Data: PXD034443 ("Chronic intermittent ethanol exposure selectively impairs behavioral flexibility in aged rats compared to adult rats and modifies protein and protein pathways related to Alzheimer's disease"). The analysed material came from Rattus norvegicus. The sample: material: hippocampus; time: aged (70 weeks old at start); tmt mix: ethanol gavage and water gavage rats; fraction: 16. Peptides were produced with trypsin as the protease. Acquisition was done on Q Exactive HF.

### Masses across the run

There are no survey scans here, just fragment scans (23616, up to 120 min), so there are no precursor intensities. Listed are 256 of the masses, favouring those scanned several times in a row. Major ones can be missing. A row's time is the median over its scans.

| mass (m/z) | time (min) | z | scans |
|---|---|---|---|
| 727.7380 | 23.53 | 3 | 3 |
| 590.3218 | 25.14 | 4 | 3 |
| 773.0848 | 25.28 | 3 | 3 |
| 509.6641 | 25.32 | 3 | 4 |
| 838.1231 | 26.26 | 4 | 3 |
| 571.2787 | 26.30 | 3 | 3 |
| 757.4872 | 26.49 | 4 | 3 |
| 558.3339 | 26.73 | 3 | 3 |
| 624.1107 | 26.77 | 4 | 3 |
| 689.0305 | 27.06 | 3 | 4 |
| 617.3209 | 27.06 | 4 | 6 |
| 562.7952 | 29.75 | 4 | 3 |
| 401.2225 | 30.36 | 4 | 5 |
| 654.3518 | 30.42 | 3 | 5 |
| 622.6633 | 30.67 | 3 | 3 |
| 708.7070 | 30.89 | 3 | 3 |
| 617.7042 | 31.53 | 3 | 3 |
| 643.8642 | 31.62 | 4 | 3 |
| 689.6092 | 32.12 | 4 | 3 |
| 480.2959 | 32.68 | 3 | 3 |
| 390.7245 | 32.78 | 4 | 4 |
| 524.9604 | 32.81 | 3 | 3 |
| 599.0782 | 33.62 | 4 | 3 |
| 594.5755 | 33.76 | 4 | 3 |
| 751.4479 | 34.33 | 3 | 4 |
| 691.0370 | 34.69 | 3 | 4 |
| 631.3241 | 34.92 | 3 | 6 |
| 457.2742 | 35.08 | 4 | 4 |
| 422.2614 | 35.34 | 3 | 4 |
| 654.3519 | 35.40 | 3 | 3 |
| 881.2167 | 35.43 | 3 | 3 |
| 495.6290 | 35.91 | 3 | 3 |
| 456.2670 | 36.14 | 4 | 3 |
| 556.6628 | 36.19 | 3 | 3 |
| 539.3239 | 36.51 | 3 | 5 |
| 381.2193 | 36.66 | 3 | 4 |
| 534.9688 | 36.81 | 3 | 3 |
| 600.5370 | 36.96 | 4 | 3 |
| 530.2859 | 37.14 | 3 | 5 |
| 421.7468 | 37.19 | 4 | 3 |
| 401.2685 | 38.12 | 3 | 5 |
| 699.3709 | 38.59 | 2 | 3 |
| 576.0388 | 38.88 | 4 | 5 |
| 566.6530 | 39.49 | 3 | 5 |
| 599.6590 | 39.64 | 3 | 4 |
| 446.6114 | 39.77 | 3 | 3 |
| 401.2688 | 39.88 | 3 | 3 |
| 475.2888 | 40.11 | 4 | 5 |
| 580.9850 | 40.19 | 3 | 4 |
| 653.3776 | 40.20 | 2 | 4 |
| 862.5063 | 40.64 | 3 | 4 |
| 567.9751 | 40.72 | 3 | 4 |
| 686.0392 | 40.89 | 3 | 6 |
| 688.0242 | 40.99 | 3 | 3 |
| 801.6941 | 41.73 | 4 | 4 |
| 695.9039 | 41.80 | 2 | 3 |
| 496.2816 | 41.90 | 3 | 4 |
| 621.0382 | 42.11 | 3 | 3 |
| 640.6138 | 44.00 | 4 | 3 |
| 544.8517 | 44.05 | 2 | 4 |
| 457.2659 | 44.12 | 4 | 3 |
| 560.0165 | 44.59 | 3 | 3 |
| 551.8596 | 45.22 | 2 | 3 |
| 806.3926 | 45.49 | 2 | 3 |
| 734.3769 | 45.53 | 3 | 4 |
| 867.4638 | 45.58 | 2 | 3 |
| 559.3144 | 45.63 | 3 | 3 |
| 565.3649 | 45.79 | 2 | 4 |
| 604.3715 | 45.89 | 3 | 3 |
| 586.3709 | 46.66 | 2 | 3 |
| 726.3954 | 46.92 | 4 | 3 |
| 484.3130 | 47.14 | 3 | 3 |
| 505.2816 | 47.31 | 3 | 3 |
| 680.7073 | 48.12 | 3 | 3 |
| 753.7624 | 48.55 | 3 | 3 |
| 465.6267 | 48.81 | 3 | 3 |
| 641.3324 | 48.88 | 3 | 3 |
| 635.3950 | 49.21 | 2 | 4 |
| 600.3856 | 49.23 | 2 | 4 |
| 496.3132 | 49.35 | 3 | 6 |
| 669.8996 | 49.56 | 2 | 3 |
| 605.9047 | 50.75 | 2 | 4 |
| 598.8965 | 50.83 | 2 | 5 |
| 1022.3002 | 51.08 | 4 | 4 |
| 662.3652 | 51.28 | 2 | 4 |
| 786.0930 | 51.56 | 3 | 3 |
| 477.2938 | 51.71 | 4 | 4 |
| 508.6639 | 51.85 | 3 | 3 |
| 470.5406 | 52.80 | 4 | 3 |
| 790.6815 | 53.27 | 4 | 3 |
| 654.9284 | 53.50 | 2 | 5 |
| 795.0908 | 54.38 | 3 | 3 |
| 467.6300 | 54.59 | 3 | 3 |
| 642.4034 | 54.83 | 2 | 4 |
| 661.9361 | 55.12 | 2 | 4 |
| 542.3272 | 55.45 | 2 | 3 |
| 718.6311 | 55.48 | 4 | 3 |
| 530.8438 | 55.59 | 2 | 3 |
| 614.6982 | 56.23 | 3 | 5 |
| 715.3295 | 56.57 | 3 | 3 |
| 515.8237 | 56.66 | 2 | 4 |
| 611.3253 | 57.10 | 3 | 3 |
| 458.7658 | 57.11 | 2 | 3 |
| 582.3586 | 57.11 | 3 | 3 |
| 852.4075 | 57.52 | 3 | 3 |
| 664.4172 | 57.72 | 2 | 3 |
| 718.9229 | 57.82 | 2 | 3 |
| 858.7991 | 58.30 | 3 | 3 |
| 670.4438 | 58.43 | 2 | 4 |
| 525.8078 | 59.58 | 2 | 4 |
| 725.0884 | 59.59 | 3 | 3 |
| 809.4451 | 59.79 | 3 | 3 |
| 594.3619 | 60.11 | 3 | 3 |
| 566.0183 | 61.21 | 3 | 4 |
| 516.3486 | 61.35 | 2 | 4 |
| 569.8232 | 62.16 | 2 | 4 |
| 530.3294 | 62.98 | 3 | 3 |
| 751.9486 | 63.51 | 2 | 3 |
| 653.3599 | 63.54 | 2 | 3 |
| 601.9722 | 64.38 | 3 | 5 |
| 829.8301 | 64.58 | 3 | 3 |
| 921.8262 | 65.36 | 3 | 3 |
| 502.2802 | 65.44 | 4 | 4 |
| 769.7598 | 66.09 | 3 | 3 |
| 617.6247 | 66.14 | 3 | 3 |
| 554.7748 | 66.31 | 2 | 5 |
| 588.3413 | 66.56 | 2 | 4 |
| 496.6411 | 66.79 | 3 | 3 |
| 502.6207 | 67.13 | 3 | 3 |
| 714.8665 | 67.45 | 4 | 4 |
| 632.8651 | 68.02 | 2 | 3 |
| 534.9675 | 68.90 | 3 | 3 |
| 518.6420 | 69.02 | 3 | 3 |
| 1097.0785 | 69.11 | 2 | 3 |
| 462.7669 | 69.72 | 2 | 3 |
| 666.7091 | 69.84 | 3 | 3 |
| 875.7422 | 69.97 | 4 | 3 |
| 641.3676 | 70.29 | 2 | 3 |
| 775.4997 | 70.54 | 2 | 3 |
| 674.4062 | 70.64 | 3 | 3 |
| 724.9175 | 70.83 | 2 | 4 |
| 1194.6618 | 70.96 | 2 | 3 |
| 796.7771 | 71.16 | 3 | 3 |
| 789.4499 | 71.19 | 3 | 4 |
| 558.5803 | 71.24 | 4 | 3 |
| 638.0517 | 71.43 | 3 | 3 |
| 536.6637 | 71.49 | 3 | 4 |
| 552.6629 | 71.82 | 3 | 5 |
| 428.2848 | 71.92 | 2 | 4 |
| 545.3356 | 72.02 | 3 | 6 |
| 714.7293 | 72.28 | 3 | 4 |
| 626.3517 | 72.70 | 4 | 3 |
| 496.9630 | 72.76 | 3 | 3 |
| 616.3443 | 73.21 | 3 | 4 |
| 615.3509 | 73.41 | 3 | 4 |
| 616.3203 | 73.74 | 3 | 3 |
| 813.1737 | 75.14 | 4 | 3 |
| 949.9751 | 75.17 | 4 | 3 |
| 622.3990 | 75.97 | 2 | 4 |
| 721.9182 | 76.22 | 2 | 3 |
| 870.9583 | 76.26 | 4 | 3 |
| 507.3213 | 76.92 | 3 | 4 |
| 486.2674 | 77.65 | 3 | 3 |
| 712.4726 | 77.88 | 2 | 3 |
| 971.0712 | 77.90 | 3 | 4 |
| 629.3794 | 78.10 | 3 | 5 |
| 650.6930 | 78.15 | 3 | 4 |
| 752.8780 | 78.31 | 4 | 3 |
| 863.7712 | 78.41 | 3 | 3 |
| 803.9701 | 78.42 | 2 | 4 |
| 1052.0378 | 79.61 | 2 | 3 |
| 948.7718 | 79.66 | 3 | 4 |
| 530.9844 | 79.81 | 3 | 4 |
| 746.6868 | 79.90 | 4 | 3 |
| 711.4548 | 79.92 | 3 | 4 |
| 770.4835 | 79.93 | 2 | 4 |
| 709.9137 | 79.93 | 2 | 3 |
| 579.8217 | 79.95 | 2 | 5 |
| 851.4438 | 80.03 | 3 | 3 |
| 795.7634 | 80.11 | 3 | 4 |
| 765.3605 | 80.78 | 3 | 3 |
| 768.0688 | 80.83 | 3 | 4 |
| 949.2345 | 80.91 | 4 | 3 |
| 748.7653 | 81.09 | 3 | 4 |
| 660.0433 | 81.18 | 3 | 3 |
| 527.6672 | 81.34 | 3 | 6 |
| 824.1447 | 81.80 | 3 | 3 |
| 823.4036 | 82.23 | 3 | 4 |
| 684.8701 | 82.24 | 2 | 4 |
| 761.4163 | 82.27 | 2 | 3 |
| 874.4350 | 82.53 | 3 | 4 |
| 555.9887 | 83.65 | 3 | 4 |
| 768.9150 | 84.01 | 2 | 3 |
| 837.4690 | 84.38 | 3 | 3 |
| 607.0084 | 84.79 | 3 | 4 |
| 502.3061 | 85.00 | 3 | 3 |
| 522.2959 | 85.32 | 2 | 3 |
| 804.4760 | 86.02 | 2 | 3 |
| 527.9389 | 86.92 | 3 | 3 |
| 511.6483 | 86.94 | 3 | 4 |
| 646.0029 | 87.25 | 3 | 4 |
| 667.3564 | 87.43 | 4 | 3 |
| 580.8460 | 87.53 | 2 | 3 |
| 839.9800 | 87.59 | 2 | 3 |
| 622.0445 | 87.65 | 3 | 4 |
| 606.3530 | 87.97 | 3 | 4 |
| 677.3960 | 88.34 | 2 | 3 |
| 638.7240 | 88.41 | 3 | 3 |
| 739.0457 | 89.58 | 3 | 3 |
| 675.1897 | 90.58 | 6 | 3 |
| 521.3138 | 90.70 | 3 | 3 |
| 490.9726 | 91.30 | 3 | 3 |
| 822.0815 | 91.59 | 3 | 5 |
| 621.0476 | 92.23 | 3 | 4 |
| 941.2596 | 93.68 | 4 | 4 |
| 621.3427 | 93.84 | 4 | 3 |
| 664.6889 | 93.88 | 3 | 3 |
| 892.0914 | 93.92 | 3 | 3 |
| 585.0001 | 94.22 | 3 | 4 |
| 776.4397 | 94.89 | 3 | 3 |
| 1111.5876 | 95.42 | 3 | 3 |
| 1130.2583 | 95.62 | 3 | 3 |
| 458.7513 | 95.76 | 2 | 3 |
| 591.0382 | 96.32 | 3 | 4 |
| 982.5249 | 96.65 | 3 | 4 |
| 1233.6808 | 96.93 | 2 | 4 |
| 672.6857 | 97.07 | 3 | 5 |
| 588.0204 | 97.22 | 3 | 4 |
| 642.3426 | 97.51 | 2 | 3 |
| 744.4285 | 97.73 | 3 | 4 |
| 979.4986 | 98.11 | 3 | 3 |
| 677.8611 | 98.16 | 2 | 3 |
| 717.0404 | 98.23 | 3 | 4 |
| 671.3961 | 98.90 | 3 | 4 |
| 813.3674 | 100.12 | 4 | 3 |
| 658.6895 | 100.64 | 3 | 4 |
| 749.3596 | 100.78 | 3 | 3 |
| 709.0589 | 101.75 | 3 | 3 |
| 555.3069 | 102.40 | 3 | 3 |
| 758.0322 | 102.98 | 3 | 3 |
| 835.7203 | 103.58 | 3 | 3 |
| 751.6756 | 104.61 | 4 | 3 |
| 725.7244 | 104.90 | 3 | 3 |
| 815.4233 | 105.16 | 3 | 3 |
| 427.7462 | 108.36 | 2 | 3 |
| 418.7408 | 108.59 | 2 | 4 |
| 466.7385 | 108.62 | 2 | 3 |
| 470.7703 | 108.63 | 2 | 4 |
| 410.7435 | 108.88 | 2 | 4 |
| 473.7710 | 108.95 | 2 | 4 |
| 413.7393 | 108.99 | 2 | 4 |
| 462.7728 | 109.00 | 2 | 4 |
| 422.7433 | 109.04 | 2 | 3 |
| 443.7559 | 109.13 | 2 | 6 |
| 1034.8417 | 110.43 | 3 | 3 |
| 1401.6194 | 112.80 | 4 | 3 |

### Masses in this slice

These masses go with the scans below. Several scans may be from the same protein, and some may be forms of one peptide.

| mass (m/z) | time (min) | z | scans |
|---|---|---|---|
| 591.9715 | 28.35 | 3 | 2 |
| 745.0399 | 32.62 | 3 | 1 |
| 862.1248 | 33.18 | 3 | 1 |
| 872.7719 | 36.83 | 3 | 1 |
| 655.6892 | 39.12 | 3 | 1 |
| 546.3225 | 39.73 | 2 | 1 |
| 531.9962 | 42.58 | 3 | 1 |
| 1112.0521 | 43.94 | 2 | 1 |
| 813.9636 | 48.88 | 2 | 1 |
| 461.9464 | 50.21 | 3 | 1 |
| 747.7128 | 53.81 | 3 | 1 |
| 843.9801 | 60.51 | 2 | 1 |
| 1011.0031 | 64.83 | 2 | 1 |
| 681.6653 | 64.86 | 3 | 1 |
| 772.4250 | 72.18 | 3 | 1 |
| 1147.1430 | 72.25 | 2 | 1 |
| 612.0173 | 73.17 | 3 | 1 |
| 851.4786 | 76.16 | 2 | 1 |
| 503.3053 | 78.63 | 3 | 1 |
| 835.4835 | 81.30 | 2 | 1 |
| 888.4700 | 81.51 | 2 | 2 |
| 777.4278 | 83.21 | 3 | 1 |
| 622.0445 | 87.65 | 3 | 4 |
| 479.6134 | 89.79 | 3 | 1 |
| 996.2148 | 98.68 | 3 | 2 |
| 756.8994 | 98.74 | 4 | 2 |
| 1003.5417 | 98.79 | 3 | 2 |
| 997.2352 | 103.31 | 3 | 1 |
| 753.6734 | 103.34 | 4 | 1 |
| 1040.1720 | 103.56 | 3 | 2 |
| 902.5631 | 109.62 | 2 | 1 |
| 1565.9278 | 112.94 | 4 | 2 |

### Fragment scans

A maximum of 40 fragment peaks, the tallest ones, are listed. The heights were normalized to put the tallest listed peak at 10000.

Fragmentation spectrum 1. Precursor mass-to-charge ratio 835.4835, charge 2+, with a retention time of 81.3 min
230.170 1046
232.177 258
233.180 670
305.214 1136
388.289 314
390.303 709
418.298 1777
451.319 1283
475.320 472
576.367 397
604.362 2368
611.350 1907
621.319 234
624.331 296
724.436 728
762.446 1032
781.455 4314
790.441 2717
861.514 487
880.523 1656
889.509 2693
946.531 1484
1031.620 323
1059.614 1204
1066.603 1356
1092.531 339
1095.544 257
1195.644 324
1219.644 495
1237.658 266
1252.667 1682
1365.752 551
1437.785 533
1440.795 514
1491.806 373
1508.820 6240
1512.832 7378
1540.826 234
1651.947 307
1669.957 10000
Proposed sequence: [+304.2071]-LGEWVGLC[+57.0215]K[+304.2071] (confidence 99%)
Protein: Small ribosomal subunit protein eS12 (Rps12, P63324)
Peak assignments: 1669.957: precursor, 781.455: y4, 790.441: b4, 889.509: b5, 604.362: b3, 611.350: y2, 418.298: b1, 1252.667: y8, 880.523: y5, 946.531: b6, 1066.603: y6, 451.319: y1, 1059.614: b7, 305.214: cleaved tag, 762.446: a4, 724.436: y3, 390.303: a1, 1219.644: b8, 861.514: a5, 475.320: b2, 576.367: a3, 1195.644: y7, 1031.620: a7

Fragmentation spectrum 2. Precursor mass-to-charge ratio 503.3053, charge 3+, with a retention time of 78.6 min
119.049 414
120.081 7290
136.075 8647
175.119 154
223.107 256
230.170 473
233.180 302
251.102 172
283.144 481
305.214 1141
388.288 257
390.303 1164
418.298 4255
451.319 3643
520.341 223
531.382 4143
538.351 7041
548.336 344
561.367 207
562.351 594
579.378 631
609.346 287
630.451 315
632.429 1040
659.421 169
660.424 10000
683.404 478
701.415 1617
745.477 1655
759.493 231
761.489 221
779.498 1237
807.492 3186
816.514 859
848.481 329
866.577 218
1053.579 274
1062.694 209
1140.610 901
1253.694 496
Proposed sequence: [+304.2071]-ILEFYSK[+304.2071] (confidence 99%)
Protein: Protein O-GlcNAcase (Oga, Q8VIJ5)
Peak assignments: 660.424: b3, 136.075: imm(Y), 120.081: imm(F), 538.351: y2, 418.298: b1, 531.382: b2, 451.319: y1, 807.492: b4, 701.415: y3, 779.498: a4, 390.303: a1, 305.214: cleaved tag, 632.429: a3, 683.404: y3-H2O, 848.481: y4, 223.107: internal YS-CO, 520.341: y2-H2O, 251.102: internal YS

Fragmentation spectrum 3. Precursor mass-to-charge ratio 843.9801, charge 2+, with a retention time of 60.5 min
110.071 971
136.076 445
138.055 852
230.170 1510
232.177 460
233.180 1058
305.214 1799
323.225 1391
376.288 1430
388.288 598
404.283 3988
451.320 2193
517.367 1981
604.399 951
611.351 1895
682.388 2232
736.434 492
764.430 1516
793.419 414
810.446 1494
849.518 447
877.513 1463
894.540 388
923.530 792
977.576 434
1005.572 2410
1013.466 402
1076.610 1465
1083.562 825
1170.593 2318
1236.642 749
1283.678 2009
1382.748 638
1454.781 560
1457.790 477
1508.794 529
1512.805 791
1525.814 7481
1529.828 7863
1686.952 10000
Proposed sequence: [+304.2071]-VISC[+57.0215]LQAC[+57.0215]K[+304.2071] (confidence 99%)
Protein: Calsyntenin-2 (Clstn2, Q8VDA1)
Peak assignments: 1686.952: precursor, 404.283: b1, 1005.572: b6, 1170.593: y7, 682.388: y3, 451.320: y1, 1283.678: y8, 517.367: b2, 611.351: y2, 305.214: cleaved tag, 764.430: b4, 810.446: y4, 1076.610: b7, 877.513: b5, 376.288: a1, 604.399: b3, 1083.562: y6, 923.530: y5, 1236.642: b8, 736.434: a4, 849.518: a5, 977.576: a6, 793.419: y4-NH3

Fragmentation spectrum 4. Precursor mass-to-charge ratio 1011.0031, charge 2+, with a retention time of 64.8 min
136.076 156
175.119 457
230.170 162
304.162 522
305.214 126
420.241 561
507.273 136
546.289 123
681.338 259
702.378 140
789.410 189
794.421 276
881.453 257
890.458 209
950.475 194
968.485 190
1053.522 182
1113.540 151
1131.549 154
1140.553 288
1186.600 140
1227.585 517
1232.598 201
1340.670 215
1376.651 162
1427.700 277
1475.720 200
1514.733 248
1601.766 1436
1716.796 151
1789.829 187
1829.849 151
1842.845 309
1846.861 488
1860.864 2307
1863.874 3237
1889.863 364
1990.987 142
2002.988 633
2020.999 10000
Proposed sequence: [+304.2071]-DSSSLSSYTSGVLEER (confidence 99%)
Protein: CDC42 effector protein (Rho GTPase binding) 4 (Predicted), isoform CRA_a (Cdc42ep4, A0A8I5Y758)
Peak assignments: 2020.999: precursor, 1601.766: y15, 420.241: b1, 304.162: y2, 1227.585: y11, 175.119: y1, 1140.553: y10, 1427.700: y13, 794.421: b5, 681.338: b4, 881.453: b6, 1514.733: y14, 1340.670: y12, 890.458: y8, 1232.598: b9, 1475.720: b12, 950.475: b7-H2O, 968.485: b7, 789.410: y7, 1053.522: y9, 1376.651: b11, 136.076: imm(Y), 1131.549: b8, 1113.540: b8-H2O, 702.378: y6, 507.273: b2, 305.214: cleaved tag, 546.289: y4

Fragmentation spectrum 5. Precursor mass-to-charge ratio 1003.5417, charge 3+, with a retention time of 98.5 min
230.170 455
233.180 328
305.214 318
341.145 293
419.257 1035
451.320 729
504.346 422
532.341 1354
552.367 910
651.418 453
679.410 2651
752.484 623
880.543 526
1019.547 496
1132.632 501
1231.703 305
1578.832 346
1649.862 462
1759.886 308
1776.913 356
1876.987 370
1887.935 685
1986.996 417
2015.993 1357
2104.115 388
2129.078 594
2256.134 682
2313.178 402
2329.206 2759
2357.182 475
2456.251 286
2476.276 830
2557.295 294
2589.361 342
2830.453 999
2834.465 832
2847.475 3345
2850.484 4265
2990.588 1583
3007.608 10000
Proposed sequence: no confident match

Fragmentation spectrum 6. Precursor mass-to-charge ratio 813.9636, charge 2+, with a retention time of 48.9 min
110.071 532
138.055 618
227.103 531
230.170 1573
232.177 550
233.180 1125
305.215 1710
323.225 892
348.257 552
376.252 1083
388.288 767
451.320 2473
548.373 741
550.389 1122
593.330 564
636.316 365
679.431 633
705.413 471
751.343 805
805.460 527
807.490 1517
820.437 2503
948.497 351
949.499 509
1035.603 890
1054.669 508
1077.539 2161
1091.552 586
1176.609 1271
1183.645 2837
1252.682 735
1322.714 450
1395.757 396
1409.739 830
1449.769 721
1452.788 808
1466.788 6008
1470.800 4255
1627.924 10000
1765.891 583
Proposed sequence: [+304.2071]-ATDLDQEVK[+304.2071] (confidence 99%)
Protein: Cullin-associated NEDD8-dissociated protein 2 (Cand2, Q9R0L4)
Peak assignments: 820.437: b5, 451.320: y1, 1077.539: b7, 305.215: cleaved tag, 807.490: y4, 1176.609: b8, 550.389: y2, 376.252: b1, 1035.603: y6, 679.431: y3, 348.257: a1, 705.413: b4, 948.497: b6

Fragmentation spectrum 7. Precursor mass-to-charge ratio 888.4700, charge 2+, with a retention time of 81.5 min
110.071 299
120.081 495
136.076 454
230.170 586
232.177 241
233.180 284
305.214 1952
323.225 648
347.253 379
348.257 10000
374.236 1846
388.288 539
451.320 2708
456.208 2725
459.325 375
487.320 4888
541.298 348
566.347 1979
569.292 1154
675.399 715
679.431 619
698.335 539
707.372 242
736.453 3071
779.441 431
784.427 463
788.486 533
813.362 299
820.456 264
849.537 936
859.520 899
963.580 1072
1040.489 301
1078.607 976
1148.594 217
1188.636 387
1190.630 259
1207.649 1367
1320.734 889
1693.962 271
Proposed sequence: [+304.2071]-C[+47.9847]LEDNLGIDK[+304.2071] (confidence 90%)
Protein: Excitatory amino acid transporter 2 (Slc1a2, P31596)
Peak assignments: 736.453: y4, 456.208: b1, 451.320: y1, 566.347: y2, 305.214: cleaved tag, 1207.649: y8, 569.292: b2, 963.580: y6, 1078.607: y7, 849.537: y5, 1320.734: y9, 679.431: y3, 698.335: b3, 541.298: a2, 1040.489: b6, 813.362: b4, 1190.630: y8-NH3

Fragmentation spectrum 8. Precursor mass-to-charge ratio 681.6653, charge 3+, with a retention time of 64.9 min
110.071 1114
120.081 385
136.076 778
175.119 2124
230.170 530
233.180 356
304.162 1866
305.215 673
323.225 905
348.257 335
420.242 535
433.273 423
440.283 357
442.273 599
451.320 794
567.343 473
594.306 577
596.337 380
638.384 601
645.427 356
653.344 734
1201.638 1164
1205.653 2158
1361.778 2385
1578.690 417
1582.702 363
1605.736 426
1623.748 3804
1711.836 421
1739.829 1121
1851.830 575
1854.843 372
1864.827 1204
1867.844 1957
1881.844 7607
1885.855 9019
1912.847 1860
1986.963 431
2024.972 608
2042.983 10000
Proposed sequence: no reliable match

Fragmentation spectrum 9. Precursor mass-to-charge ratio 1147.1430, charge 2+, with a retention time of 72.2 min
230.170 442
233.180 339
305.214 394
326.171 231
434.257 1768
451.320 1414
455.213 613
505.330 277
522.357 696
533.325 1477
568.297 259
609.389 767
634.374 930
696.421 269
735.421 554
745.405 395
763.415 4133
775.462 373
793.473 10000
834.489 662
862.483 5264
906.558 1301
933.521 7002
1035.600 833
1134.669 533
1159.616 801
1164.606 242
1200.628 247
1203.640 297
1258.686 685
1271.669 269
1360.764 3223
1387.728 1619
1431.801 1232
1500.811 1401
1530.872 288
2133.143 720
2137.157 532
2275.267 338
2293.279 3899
Proposed sequence: [+304.2071]-EVTEVAPEVEIPSSAK[+304.2071] (confidence 99%)
Protein: Microtubule-associated protein (Map2, A0A8I6GHK9)
Peak assignments: 793.473: y5, 933.521: b6, 862.483: b5, 763.415: b4, 2293.279: precursor, 1360.764: y10, 434.257: b1, 1387.728: b10, 533.325: b2, 451.320: y1, 1500.811: b11, 906.558: y6, 1431.801: y11, 634.374: b3, 1035.600: y7, 1159.616: b8, 609.389: y3, 522.357: y2, 1258.686: b9, 834.489: a5, 455.213: internal PEVE, 735.421: a4, 1134.669: y8, 745.405: b4-H2O, 305.214: cleaved tag, 775.462: y5-H2O, 1530.872: y12, 505.330: a2, 696.421: y4, 568.297: internal PEVEI, 326.171: internal PEV

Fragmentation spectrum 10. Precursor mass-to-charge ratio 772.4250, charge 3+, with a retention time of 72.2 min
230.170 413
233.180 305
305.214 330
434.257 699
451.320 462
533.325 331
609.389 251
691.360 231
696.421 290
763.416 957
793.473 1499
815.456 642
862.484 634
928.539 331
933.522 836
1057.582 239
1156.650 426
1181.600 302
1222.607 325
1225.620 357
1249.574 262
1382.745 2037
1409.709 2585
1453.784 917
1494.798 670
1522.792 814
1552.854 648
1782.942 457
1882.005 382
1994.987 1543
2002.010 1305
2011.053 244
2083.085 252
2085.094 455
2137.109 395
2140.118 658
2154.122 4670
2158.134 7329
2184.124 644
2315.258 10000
Against scan 9, the neutral mass is about 21.98 Da heavier. Shared peaks include that scan's b2, b4, b5, b6, y1, y3, y4 and y5. Shifted by that mass: that scan's b10 to 1409.709, b11 to 1522.792, y7 to 1057.582, y8 to 1156.650, y10 to 1382.745.
Proposed sequence: [+304.2071]-EVTEVAPEVEIPSSAK[+304.2071] and a sodium ion in place of a proton (+21.982 Da), position not fixed by the fragments (confidence 90%)
Protein: Microtubule-associated protein (Map2, A0A8I6GHK9)
Peak assignments: 2315.258: precursor, 1409.709: b10, 1382.745: y10, 793.473: y5, 763.416: b4, 1453.784: y11, 933.522: b6, 1522.792: b11, 434.257: b1, 1494.798: a11, 1552.854: y12, 862.484: b5, 451.320: y1, 1782.942: y14, 1156.650: y8, 1882.005: y15, 533.325: b2, 305.214: cleaved tag, 696.421: y4, 609.389: y3, 1057.582: y7

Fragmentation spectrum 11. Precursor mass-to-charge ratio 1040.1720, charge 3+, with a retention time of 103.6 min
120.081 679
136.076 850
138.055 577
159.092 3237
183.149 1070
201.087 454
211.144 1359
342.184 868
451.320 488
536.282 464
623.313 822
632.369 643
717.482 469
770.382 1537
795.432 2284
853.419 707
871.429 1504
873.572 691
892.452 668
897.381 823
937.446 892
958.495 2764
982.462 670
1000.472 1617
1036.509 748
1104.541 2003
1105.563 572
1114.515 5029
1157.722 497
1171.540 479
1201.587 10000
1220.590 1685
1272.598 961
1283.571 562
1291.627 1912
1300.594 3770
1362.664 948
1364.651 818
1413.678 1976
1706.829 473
Proposed sequence: unassigned

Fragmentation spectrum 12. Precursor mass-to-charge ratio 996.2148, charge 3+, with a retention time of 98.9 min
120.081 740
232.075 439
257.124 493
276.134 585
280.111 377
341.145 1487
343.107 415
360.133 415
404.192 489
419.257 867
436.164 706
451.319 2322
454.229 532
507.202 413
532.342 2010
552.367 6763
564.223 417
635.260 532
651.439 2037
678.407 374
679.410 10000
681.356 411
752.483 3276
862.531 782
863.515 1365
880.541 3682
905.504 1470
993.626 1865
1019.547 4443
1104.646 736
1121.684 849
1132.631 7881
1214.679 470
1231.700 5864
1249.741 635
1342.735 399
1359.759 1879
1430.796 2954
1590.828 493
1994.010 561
Proposed sequence: [+304.2071]-NLFPENLVQAC[+57.0215]FQQIQTVTK[+304.2071] (confidence 99%)
Protein: Excitatory amino acid transporter 2 (Slc1a2, P31596)
Peak assignments: 679.410: b3, 1132.631: b7, 552.367: y2, 1231.700: b8, 1019.547: b6, 880.541: y5, 752.483: y4, 1430.796: b10, 451.319: y1, 651.439: y3, 532.342: b2, 1359.759: b9, 993.626: y6, 341.145: internal PEN, 905.504: b5, 863.515: y5-NH3, 419.257: b1, 1121.684: y7, 862.531: y5-H2O, 120.081: imm(F), 436.164: internal C[+57.0215]FQ, 1249.741: y8, 276.134: internal FQ, 1994.010: b14, 454.229: internal PENL, 257.124: internal QQ, 1590.828: b11, 404.192: internal FQQ, 1214.679: b8-NH3, 232.075: internal AC[+57.0215], 564.223: internal C[+57.0215]FQQ, 360.133: internal QAC[+57.0215], 507.202: internal QAC[+57.0215]F, 681.356: internal PENLVQ, 1342.735: b9-NH3

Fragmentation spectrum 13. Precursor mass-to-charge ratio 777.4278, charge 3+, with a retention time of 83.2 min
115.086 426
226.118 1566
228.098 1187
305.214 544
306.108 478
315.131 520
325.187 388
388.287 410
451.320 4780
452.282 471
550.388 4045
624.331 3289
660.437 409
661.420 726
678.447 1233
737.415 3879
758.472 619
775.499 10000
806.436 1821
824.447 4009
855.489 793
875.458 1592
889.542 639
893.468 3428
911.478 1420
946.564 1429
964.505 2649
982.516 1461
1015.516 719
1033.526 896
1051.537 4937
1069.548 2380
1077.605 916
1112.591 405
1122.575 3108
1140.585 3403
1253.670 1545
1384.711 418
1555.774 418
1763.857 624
Proposed sequence: [+304.2071]-FGDLSSASAIMGNPQVK[+304.2071] (confidence 99%)
Protein: Hemoglobin subunit beta-2 (P11517) (or a close relative)
Peak assignments: 775.499: y4, 1051.537: b8-H2O, 451.320: y1, 550.388: y2, 824.447: b5, 737.415: b4, 893.468: b6-H2O, 1140.585: b9, 624.331: b3, 1122.575: b9-H2O, 964.505: b7-H2O, 1069.548: b8, 806.436: b5-H2O, 226.118: internal PQ, 1253.670: b10, 982.516: b7, 946.564: y6, 911.478: b6, 678.447: y3, 1077.605: y7, 661.420: y3-NH3, 889.542: y5, 1763.857: b15-NH3, 758.472: y4-NH3, 305.214: cleaved tag, 452.282: b1, 1555.774: b13, 1384.711: b11, 660.437: y3-H2O, 1112.591: a9, 325.187: internal PQV

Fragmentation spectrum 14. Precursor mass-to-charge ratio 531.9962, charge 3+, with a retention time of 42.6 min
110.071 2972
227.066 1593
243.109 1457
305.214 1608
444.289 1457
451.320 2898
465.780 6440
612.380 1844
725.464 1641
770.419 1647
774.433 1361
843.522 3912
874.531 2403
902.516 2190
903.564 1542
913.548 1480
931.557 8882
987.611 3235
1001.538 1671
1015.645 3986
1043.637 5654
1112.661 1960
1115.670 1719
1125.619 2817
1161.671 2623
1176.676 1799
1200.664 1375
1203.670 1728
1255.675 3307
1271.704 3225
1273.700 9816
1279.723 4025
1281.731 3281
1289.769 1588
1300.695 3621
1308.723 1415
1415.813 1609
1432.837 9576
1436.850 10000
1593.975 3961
Proposed sequence: [+304.2071]-RPALC[+57.0215]IQK[+304.2071] (confidence 90%)
Protein: Small G protein signaling modulator 1 (Sgsm1, A0A8I6A6E1)
Peak assignments: 1593.975: precursor, 451.320: y1, 874.531: a5, 902.516: b5, 612.380: b3-NH3, 725.464: b4-NH3, 305.214: cleaved tag

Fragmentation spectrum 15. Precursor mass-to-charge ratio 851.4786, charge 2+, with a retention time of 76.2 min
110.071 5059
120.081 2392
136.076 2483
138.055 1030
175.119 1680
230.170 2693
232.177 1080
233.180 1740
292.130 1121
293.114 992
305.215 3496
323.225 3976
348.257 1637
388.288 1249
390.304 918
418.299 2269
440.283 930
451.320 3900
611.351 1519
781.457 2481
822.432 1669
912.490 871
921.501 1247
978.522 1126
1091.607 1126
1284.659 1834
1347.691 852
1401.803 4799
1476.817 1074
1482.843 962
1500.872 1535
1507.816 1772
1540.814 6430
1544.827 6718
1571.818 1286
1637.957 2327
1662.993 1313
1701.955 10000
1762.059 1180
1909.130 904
Against scan 1, this peptide measures about 31.99 Da heavier. Recurring here: that scan's b1, y1, y2 and y4. Shifted by that mass: that scan's b4 to 822.432, b5 to 921.501, b6 to 978.522, b7 to 1091.607, y8 to 1284.659.
Proposed sequence: [+304.2071]-LGEW[+31.9898]VGLC[+57.0215]K[+304.2071] (confidence 85%)
Protein: Small ribosomal subunit protein eS12 (Rps12, P63324)
Peak assignments: 1701.955: precursor, 451.320: y1, 305.215: cleaved tag, 781.457: y4, 418.299: b1, 1284.659: y8, 822.432: b4, 611.351: y2, 921.501: b5, 978.522: b6, 1091.607: b7, 390.304: a1

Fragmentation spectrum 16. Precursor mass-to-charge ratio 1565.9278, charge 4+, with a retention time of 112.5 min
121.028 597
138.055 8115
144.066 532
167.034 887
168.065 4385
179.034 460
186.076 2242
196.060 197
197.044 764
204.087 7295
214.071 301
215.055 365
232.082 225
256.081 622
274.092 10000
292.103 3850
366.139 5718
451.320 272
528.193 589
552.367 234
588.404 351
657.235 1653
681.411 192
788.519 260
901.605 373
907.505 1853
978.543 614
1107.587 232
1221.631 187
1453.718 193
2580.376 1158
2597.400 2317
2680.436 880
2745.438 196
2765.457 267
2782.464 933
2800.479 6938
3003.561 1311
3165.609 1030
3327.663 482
Proposed sequence: [+304.2071]-AVISLLNETMNEAPEETK[+304.2071] plus an N-glycan near 3663 Da; its composition is open (confidence 90%)
Protein: Excitatory amino acid transporter 2 (Slc1a2, P31596)
Peak assignments: 274.092: oxonium NeuAc-H2O, 138.055: oxonium HexNAc fragment, 204.087: oxonium HexNAc, 2800.479: Y1, 366.139: oxonium HexHexNAc, 168.065: oxonium HexNAc-2H2O, 292.103: oxonium NeuAc, 2597.400: Y0, 186.076: oxonium HexNAc-H2O, 907.505: y5, 657.235: oxonium HexHexNAcNeuAc, 3003.561: Y2, 3165.609: Y3, 978.543: y6, 528.193: oxonium Hex2HexNAc, 144.066: oxonium HexNAc fragment, 3327.663: Y4, 901.605: b6, 588.404: b3, 451.320: y1, 788.519: b5, 552.367: y2, 1107.587: y7, 1453.718: y10, 681.411: y3, 1221.631: y8

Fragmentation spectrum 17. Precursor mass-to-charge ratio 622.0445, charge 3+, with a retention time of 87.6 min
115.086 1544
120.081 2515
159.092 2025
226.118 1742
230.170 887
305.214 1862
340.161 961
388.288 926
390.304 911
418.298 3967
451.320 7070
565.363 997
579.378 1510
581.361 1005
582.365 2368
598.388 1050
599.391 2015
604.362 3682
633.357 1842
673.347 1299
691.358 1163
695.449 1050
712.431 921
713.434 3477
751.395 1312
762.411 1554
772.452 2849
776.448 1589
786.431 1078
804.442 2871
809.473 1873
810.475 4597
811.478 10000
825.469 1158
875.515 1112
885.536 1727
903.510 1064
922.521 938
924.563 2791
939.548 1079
Proposed sequence: [+304.2071]-ALDPALWTIQK[+304.2071] (confidence 95%)
Protein: Amine oxidase (Q7TP38)
Peak assignments: 451.320: y1, 604.362: b3, 772.452: b5, 582.365: y7^2, 159.092: imm(W), 305.214: cleaved tag, 885.536: b6, 579.378: y2

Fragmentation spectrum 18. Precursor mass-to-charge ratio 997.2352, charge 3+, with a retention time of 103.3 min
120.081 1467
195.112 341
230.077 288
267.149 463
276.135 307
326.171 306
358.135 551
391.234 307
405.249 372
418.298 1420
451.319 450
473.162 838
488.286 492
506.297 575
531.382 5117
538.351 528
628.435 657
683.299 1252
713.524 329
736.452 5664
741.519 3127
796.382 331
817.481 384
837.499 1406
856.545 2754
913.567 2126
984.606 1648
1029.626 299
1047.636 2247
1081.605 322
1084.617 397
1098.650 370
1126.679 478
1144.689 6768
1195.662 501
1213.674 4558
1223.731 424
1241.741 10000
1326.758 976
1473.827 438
Proposed sequence: [+304.2071]-LLPIDGANDLFFQPPPLTPTSK[+304.2071] (confidence 99%)
Protein: Protein O-GlcNAcase (Oga, Q8VIJ5)
Peak assignments: 1241.741: y9, 1144.689: y8, 736.452: y4, 531.382: b2, 1213.674: b9, 741.519: b4, 856.545: b5, 1047.636: y7, 913.567: b6, 984.606: b7, 120.081: imm(F), 418.298: b1, 837.499: y5, 1326.758: b10, 628.435: b3, 506.297: internal PPPLT, 358.135: internal DGAN, 538.351: y2, 1195.662: b9-H2O, 1126.679: y8-H2O, 451.319: y1, 1473.827: b11, 1223.731: y9-H2O, 405.249: internal PPPL, 1098.650: b8, 195.112: internal PP, 713.524: a4, 276.135: internal FQ, 326.171: internal PID, 1029.626: y7-H2O, 230.077: internal ND

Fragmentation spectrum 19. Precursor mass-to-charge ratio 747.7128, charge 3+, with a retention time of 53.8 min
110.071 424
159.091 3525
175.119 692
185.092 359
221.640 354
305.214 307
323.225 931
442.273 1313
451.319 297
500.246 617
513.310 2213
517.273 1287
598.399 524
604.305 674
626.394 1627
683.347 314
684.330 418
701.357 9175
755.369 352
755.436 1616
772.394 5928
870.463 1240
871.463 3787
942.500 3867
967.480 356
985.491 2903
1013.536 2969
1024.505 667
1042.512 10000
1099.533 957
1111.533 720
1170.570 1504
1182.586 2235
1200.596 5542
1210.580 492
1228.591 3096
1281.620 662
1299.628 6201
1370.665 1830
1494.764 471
Proposed sequence: [+304.2071]-HALEDDGWAAVAPSPSSAR (confidence 99%)
Protein: CDC42 effector protein (Rho GTPase binding) 4 (Predicted), isoform CRA_a (Cdc42ep4, A0A8I5Y758)
Peak assignments: 1042.512: b7, 701.357: y7, 1299.628: b9, 772.394: y8, 1200.596: a8, 942.500: y10, 871.463: y9, 159.091: imm(W), 1228.591: b8, 1013.536: y11, 985.491: b6, 1182.586: y12-NH3, 513.310: b2, 1370.665: b10, 626.394: b3, 755.436: b4, 442.273: b1, 517.273: y5, 870.463: b5, 175.119: y1, 604.305: y6, 1024.505: b7-H2O, 1281.620: b9-H2O, 500.246: y5-NH3, 598.399: a3, 1210.580: b8-H2O, 110.071: imm(H), 684.330: y7-NH3, 185.092: internal PS, 967.480: b6-H2O, 221.640: b1^2, 755.369: y8-NH3, 683.347: y7-H2O, 305.214: cleaved tag

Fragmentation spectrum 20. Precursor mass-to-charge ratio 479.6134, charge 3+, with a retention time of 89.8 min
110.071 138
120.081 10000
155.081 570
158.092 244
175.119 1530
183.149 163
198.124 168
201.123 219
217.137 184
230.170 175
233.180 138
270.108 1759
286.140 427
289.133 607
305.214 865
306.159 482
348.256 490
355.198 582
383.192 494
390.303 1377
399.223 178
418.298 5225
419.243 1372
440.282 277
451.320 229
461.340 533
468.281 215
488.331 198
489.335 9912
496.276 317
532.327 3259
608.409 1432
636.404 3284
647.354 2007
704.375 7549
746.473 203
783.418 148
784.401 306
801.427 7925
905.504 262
Proposed sequence: [+304.2071]-IAFPGDILMR (confidence 99%)
Protein: Excitatory amino acid transporter 2 (Slc1a2, P31596)
Peak assignments: 120.081: imm(F), 489.335: b2, 801.427: y7, 704.375: y6, 418.298: b1, 636.404: b3, 532.327: y4, 647.354: y5, 270.108: internal PGD, 175.119: y1, 608.409: a3, 390.303: a1, 419.243: y3, 305.214: cleaved tag, 289.133: y2-NH3, 155.081: internal PG, 461.340: a2, 383.192: internal PGDI, 306.159: y2, 286.140: internal GDI, 496.276: internal PGDIL, 784.401: y7-NH3, 905.504: b6, 158.092: y1-NH3, 399.223: internal GDIL, 783.418: y7-H2O

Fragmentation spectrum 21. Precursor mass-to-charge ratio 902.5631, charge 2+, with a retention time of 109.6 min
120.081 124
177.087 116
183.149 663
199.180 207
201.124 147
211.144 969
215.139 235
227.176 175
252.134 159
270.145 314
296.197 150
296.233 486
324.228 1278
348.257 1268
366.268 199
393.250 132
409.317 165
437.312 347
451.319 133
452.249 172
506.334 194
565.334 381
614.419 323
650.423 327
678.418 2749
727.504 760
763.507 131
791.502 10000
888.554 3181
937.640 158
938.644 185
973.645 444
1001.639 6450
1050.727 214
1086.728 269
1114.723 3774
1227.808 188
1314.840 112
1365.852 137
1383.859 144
Proposed sequence: [+304.2071]-M[+15.9949]LILPLIISSLITG (confidence 99%)
Protein: Excitatory amino acid transporter 2 (Slc1a2, P31596)
Peak assignments: 791.502: b4, 1001.639: b6, 1114.723: b7, 888.554: b5, 678.418: b3, 324.228: internal ILP, 211.144: internal LP, 727.504: b4-CH4SO, 183.149: internal LP-CO, 973.645: a6, 565.334: b2, 437.312: internal LILP, 650.423: a3, 614.419: b3-CH4SO, 1086.728: a7, 215.139: internal IT, 1050.727: b7-CH4SO, 199.180: internal LI-CO, 1227.808: b8, 938.644: b6-CH4SO M+1, 227.176: internal LI, 452.249: b1, 937.640: b6-CH4SO, 201.124: internal IS, 1383.859: b10-H2O, 763.507: a4, 177.087: y2, 1314.840: b9

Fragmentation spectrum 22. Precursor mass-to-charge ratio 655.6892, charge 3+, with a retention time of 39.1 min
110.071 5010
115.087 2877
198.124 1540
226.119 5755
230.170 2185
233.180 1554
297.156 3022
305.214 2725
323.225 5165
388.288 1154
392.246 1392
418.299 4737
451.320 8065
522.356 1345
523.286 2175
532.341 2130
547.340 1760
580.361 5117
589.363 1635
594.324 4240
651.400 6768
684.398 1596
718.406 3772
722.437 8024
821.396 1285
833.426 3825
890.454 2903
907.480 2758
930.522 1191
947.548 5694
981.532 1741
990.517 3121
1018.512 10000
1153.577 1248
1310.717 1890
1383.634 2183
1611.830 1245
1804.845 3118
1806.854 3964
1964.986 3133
Proposed sequence: [+304.2071]-INGEDGQPQAAEK[+304.2071] (confidence 99%)
Protein: Probable JmjC domain-containing histone demethylation protein 2C (Jmjd1c, A0A8I5ZN85)
Peak assignments: 1018.512: b7, 451.320: y1, 722.437: y4, 651.400: y3, 226.119: internal QP, 947.548: y6, 580.361: y2, 418.299: b1, 833.426: b5, 718.406: b4, 990.517: a7, 297.156: internal PQA, 890.454: b6, 305.214: cleaved tag, 532.341: b2, 589.363: b3, 198.124: internal QP-CO, 930.522: y6-NH3

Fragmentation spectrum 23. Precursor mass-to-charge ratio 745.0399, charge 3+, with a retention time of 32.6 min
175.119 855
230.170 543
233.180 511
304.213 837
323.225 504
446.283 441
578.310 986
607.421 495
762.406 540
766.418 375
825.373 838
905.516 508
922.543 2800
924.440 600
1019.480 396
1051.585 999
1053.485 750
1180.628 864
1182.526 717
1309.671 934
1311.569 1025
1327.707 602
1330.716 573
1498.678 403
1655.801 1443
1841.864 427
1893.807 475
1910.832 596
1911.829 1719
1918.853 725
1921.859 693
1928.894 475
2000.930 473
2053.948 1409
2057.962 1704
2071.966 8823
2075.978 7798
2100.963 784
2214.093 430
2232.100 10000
Proposed sequence: [+304.2071]-SADC[+57.0215]SVEEEPW[+31.9898]K[+304.2071]R (confidence 90%)
Protein: Excitatory amino acid transporter 2 (Slc1a2, P31596)
Peak assignments: 922.543: y4, 1655.801: y10, 1311.569: b9, 1051.585: y5, 578.310: b3, 1309.671: y7, 1180.628: y6, 175.119: y1, 825.373: b5, 304.213: y2^2, 1053.485: b7, 1182.526: b8, 924.440: b6, 905.516: y4-NH3, 607.421: y2, 1841.864: y12

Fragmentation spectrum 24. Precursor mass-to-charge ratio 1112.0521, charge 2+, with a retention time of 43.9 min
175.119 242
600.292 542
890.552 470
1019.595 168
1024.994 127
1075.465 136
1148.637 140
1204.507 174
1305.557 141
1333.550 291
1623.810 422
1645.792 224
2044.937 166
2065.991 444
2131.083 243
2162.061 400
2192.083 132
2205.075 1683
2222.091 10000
Proposed sequence: [+304.2071]-SADC[+57.0215]SVEEEPWK[+304.2071]R with a sodium ion in place of a proton (+21.982 Da) (unlocalised) (confidence 40%)
Protein: Excitatory amino acid transporter 2 (Slc1a2, P31596), if the peptide is right
Peak assignments: 600.292: b3, 890.552: y4, 1623.810: y10, 1333.550: b9, 175.119: y1, 1204.507: b8, 1019.595: y5, 1305.557: a9, 1148.637: y6, 1075.465: b7, 1024.994: b12^2

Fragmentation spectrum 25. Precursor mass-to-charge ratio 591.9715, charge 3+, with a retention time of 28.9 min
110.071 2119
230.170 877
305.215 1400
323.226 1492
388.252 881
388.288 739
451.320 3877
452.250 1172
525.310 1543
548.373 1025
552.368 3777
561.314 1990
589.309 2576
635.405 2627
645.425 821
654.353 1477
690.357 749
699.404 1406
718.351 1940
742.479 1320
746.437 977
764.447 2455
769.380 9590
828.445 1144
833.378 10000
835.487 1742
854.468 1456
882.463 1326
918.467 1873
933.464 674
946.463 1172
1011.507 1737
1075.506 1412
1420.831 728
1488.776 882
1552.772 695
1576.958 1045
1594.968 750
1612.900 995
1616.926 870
Proposed sequence: [+304.2071]-M[+15.9949]HEDIEM[+15.9949]TK[+304.2071] (confidence 99%)
Protein: Excitatory amino acid transporter 2 (Slc1a2, P31596)
Peak assignments: 833.378: b4, 769.380: b4-CH4SO, 451.320: y1, 552.368: y2, 635.405: y3-CH4SO, 589.309: b2, 764.447: y4-CH4SO, 110.071: imm(H), 561.314: a2, 718.351: b3, 918.467: a5, 1011.507: b6-CH4SO, 525.310: b2-CH4SO, 654.353: b3-CH4SO, 1075.506: b6, 699.404: y3, 305.215: cleaved tag, 882.463: b5-CH4SO, 452.250: b1, 946.463: b5, 828.445: y4, 690.357: a3

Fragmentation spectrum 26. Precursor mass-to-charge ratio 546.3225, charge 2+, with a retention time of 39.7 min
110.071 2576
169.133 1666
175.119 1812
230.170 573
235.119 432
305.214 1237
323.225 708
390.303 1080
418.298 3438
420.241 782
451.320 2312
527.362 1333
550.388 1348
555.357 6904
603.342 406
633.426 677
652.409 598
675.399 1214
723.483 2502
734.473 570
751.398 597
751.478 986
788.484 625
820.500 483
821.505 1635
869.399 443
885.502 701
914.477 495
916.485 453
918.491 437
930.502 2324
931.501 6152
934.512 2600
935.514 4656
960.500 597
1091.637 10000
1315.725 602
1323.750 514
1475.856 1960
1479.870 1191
Proposed sequence: [+304.2071]-IEAGIER (confidence 85%); or [+304.2071]-LAGIEER (confidence 5%)
The fragments do not clearly separate these candidates.
Protein: Guanine nucleotide-binding protein G(I)/G(S)/G(O) subunit gamma-7 (Gng7, P43425)
Peak assignments, taking the likeliest candidate: 1091.637: precursor, 418.298: b1, 175.119: y1, 305.214: cleaved tag, 675.399: b4, 390.303: a1, 788.484: b5

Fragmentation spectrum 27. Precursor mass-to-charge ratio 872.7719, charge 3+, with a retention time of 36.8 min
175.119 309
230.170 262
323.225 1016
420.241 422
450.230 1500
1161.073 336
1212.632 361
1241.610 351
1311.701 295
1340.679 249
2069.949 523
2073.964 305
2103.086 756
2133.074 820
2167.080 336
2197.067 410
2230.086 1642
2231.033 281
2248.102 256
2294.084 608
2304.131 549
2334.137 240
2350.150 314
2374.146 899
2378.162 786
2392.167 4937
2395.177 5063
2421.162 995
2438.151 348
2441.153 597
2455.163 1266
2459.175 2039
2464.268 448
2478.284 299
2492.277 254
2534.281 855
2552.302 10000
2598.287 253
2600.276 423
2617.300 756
Proposed sequence: no reliable match

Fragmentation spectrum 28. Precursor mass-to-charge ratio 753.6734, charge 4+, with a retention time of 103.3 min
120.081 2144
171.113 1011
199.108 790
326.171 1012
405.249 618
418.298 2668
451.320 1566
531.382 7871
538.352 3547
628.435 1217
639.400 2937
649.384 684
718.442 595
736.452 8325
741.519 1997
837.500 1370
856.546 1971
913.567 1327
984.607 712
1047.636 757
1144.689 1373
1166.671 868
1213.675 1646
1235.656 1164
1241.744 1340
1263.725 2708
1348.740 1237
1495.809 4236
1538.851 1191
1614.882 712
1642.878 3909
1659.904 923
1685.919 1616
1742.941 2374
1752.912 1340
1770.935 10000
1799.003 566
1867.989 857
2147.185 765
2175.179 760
Compared with scan 18, this peptide measures about 21.98 Da heavier. The peaks in common include that scan's b7, y1, y2, y4, y5, y7, y8 and y9. Moved by the same mass: scan 18's b9 to 1235.656, b10 to 1348.740, b11 to 1495.809.
Proposed sequence: [+304.2071]-LLPIDGANDLFFQPPPLTPTSK[+304.2071], carrying a sodium ion in place of a proton (+21.982 Da) at an undetermined site (confidence 90%)
Protein: Protein O-GlcNAcase (Oga, Q8VIJ5)
Peak assignments: 1770.935: b13, 736.452: y4, 531.382: b2, 1495.809: b11, 1642.878: b12, 538.352: y2, 639.400: y3, 418.298: b1, 1742.941: a13, 120.081: imm(F), 741.519: b4, 856.546: b5, 451.320: y1, 1144.689: y8, 837.500: y5, 1241.744: y9, 1752.912: b13-H2O, 913.567: b6, 1348.740: b10, 628.435: b3, 1235.656: b9, 326.171: internal PID, 171.113: internal TP-CO, 1867.989: b14, 199.108: internal TP, 2147.185: a17, 2175.179: b17, 1047.636: y7, 1614.882: a12, 984.607: b7, 405.249: internal PPPL, 718.442: y4-H2O

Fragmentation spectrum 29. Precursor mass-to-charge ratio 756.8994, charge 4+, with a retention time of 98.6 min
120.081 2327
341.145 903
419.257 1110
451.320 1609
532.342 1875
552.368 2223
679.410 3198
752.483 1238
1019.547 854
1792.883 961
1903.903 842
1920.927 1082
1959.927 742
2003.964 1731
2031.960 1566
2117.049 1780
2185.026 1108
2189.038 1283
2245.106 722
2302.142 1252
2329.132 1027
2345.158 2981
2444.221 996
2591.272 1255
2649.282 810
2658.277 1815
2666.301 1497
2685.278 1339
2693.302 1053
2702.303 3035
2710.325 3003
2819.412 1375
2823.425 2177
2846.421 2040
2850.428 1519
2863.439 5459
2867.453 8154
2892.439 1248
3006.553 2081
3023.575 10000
Proposed sequence: [+304.2071]-NLFPENLVQAC[+57.0215]FQQIQTVTK[+304.2071] and a calcium ion in place of two protons (+37.947 Da), position not fixed by the fragments (confidence 40%)
Protein: Excitatory amino acid transporter 2 (Slc1a2, P31596), if the peptide is right
Peak assignments: 679.410: b3, 120.081: imm(F), 552.368: y2, 532.342: b2, 2003.964: a14, 451.320: y1, 2031.960: b14, 752.483: y4, 419.257: b1, 2329.132: y17-NH3, 1903.903: b13

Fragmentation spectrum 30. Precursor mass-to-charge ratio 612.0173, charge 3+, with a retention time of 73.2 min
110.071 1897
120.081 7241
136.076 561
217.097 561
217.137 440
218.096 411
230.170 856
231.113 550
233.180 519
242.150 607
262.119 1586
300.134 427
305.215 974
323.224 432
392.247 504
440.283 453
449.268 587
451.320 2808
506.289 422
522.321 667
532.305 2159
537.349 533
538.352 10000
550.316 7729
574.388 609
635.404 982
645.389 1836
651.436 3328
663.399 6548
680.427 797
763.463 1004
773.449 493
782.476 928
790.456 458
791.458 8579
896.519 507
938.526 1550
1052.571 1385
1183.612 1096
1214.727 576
Proposed sequence: [+304.2071]-SGTLQFNMISK[+304.2071] (confidence 99%)
Protein: Junctional adhesion molecule B (Jam2, Q3MHC0)
Peak assignments: 538.352: y2, 791.458: b5, 550.316: b3, 120.081: imm(F), 663.399: b4, 651.436: y3, 451.320: y1, 532.305: b3-H2O, 645.389: b4-H2O, 262.119: internal FN, 938.526: b6, 1052.571: b7, 1183.612: b8, 763.463: a5, 635.404: a4, 305.215: cleaved tag, 782.476: y4, 522.321: a3, 242.150: internal LQ, 449.268: b2, 896.519: y5, 392.247: b1, 773.449: b5-H2O

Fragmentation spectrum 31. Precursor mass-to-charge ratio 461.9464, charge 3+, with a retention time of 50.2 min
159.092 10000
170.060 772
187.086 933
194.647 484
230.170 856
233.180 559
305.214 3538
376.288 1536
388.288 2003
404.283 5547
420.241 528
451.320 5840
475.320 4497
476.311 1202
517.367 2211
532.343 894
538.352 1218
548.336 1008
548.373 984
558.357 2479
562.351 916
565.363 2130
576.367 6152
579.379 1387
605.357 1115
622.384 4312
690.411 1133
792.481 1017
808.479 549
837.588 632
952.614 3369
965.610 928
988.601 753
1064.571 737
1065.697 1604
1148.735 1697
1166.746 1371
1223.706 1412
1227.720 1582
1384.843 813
Proposed sequence: [+304.2071]-VATWGNK[+304.2071] (confidence 99%)
Protein: Glutathione S-transferase Mu 4 (Gstm4, Q5BK56)
Peak assignments: 159.092: imm(W), 576.367: b3, 451.320: y1, 404.283: b1, 475.320: b2, 622.384: y3, 305.214: cleaved tag, 558.357: b3-H2O, 565.363: y2, 376.288: a1, 605.357: y3-NH3, 548.336: y2-NH3, 548.373: a3

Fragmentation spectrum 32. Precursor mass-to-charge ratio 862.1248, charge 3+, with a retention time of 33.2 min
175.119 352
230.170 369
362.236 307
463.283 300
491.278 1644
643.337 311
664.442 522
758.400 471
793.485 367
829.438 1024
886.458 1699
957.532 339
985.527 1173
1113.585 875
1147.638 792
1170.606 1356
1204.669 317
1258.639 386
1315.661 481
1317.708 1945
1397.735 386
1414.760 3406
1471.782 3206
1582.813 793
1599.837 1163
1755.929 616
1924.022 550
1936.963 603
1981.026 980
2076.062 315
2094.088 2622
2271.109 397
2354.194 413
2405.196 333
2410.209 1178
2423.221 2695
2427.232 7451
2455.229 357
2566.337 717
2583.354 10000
Proposed sequence: [+304.2071]-GEP[+15.9949]GPAGVQGPP[+15.9949]GPAGEEGK[+304.2071]R (confidence 90%)
Protein: Collagen alpha-1(I) chain (Col1a1, P02454)
Peak assignments: 1414.760: y11, 1471.782: y12, 2094.088: y19, 1317.708: y10, 886.458: b7, 491.278: b2, 1170.606: b10, 985.527: b8, 1599.837: y13, 829.438: b6, 1981.026: y18, 1113.585: b9, 1582.813: y13-NH3, 1147.638: y8, 1755.929: y15, 1924.022: y17, 664.442: y3, 758.400: b5, 1397.735: y11-NH3, 793.485: y4, 175.119: y1, 957.532: a8, 1204.669: y9, 2076.062: y19-H2O, 643.337: b4-H2O, 362.236: b1, 463.283: a2

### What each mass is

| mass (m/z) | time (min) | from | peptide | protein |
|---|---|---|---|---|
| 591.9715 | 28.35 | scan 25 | [+304.2071]-M[+15.9949]HEDIEM[+15.9949]TK[+304.2071] | Slc1a2 |
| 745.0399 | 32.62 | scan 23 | [+304.2071]-SADC[+57.0215]SVEEEPW[+31.9898]K[+304.2071]R | Slc1a2 |
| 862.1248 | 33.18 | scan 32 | [+304.2071]-GEP[+15.9949]GPAGVQGPP[+15.9949]GPAGEEGK[+304.2071]R | Col1a1 |
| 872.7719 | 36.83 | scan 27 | unassigned | - |
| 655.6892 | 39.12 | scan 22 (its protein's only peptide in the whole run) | [+304.2071]-INGEDGQPQAAEK[+304.2071] | Jmjd1c (rests on one peptide) |
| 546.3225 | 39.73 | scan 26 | [+304.2071]-IEAGIER | Gng7 |
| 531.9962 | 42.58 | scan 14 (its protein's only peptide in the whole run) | [+304.2071]-RPALC[+57.0215]IQK[+304.2071] | Sgsm1 (rests on one peptide) |
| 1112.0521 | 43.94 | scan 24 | [+304.2071]-SADC[+57.0215]SVEEEPWK[+304.2071]R with a sodium ion in place of a proton (+21.982 Da) (unlocalised) (only a guess) | Slc1a2, if the peptide is right |
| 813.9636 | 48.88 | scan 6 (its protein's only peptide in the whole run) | [+304.2071]-ATDLDQEVK[+304.2071] | Cand2 (rests on one peptide) |
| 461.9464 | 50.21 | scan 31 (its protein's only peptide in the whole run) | [+304.2071]-VATWGNK[+304.2071] | Gstm4 (rests on one peptide) |
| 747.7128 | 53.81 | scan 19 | [+304.2071]-HALEDDGWAAVAPSPSSAR | Cdc42ep4 |
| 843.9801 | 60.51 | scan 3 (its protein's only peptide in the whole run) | [+304.2071]-VISC[+57.0215]LQAC[+57.0215]K[+304.2071] | Clstn2 (rests on one peptide) |
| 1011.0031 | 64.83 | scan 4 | [+304.2071]-DSSSLSSYTSGVLEER | Cdc42ep4 |
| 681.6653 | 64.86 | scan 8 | unassigned | - |
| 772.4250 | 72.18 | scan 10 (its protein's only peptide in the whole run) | [+304.2071]-EVTEVAPEVEIPSSAK[+304.2071] with a sodium ion in place of a proton (+21.982 Da); the site is not settled | Map2 (rests on one peptide) |
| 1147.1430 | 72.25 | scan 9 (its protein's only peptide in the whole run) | [+304.2071]-EVTEVAPEVEIPSSAK[+304.2071] | Map2 (rests on one peptide) |
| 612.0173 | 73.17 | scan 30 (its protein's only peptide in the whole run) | [+304.2071]-SGTLQFNMISK[+304.2071] | Jam2 (rests on one peptide) |
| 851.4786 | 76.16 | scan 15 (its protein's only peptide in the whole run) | [+304.2071]-LGEW[+31.9898]VGLC[+57.0215]K[+304.2071] | Rps12 (rests on one peptide) |
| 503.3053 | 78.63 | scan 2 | [+304.2071]-ILEFYSK[+304.2071] | Oga |
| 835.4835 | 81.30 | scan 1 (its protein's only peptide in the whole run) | [+304.2071]-LGEWVGLC[+57.0215]K[+304.2071] | Rps12 (rests on one peptide) |
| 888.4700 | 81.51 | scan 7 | [+304.2071]-C[+47.9847]LEDNLGIDK[+304.2071] | Slc1a2 |
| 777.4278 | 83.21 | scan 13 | [+304.2071]-FGDLSSASAIMGNPQVK[+304.2071] | Hemoglobin subunit beta-2 (P11517) (or a close relative) |
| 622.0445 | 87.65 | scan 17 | [+304.2071]-ALDPALWTIQK[+304.2071] | Amine oxidase (Q7TP38) |
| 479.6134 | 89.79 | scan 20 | [+304.2071]-IAFPGDILMR | Slc1a2 |
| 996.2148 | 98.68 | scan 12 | [+304.2071]-NLFPENLVQAC[+57.0215]FQQIQTVTK[+304.2071] | Slc1a2 |
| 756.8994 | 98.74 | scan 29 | [+304.2071]-NLFPENLVQAC[+57.0215]FQQIQTVTK[+304.2071], carrying a calcium ion in place of two protons (+37.947 Da) at an undetermined site (only a guess) | Slc1a2, if the peptide is right |
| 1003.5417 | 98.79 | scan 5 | unassigned | - |
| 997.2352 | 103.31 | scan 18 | [+304.2071]-LLPIDGANDLFFQPPPLTPTSK[+304.2071] | Oga |
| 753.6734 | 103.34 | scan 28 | [+304.2071]-LLPIDGANDLFFQPPPLTPTSK[+304.2071] + a sodium ion in place of a proton (+21.982 Da) (site open) | Oga |
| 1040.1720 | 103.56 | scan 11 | unassigned | - |
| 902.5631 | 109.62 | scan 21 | [+304.2071]-M[+15.9949]LILPLIISSLITG | Slc1a2 |
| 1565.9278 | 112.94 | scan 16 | [+304.2071]-AVISLLNETMNEAPEETK[+304.2071] with an N-glycan of about 3663 Da, composition not settled | Slc1a2 |

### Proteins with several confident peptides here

- Scans 2, 18 and 28: 2 peptides of Protein O-GlcNAcase (Oga, Q8VIJ5). These scans cover residues 692-713 and 887-893 of its 916 residues.
- Scans 4 and 19: 2 peptides of CDC42 effector protein (Rho GTPase binding) 4 (Predicted), isoform CRA_a (Cdc42ep4, A0A8I5Y758). These scans cover residues 273-291 and 300-315 of its 350 residues.
- Scans 7, 12, 16, 20, 21, 23 and 25: 7 peptides of Excitatory amino acid transporter 2 (Slc1a2, P31596). These scans cover residues 78-87, 91-104, 174-193, 209-226, 373-382, 509-517 and 559-571 of its 573 residues. Scans 24 and 29 may belong here too.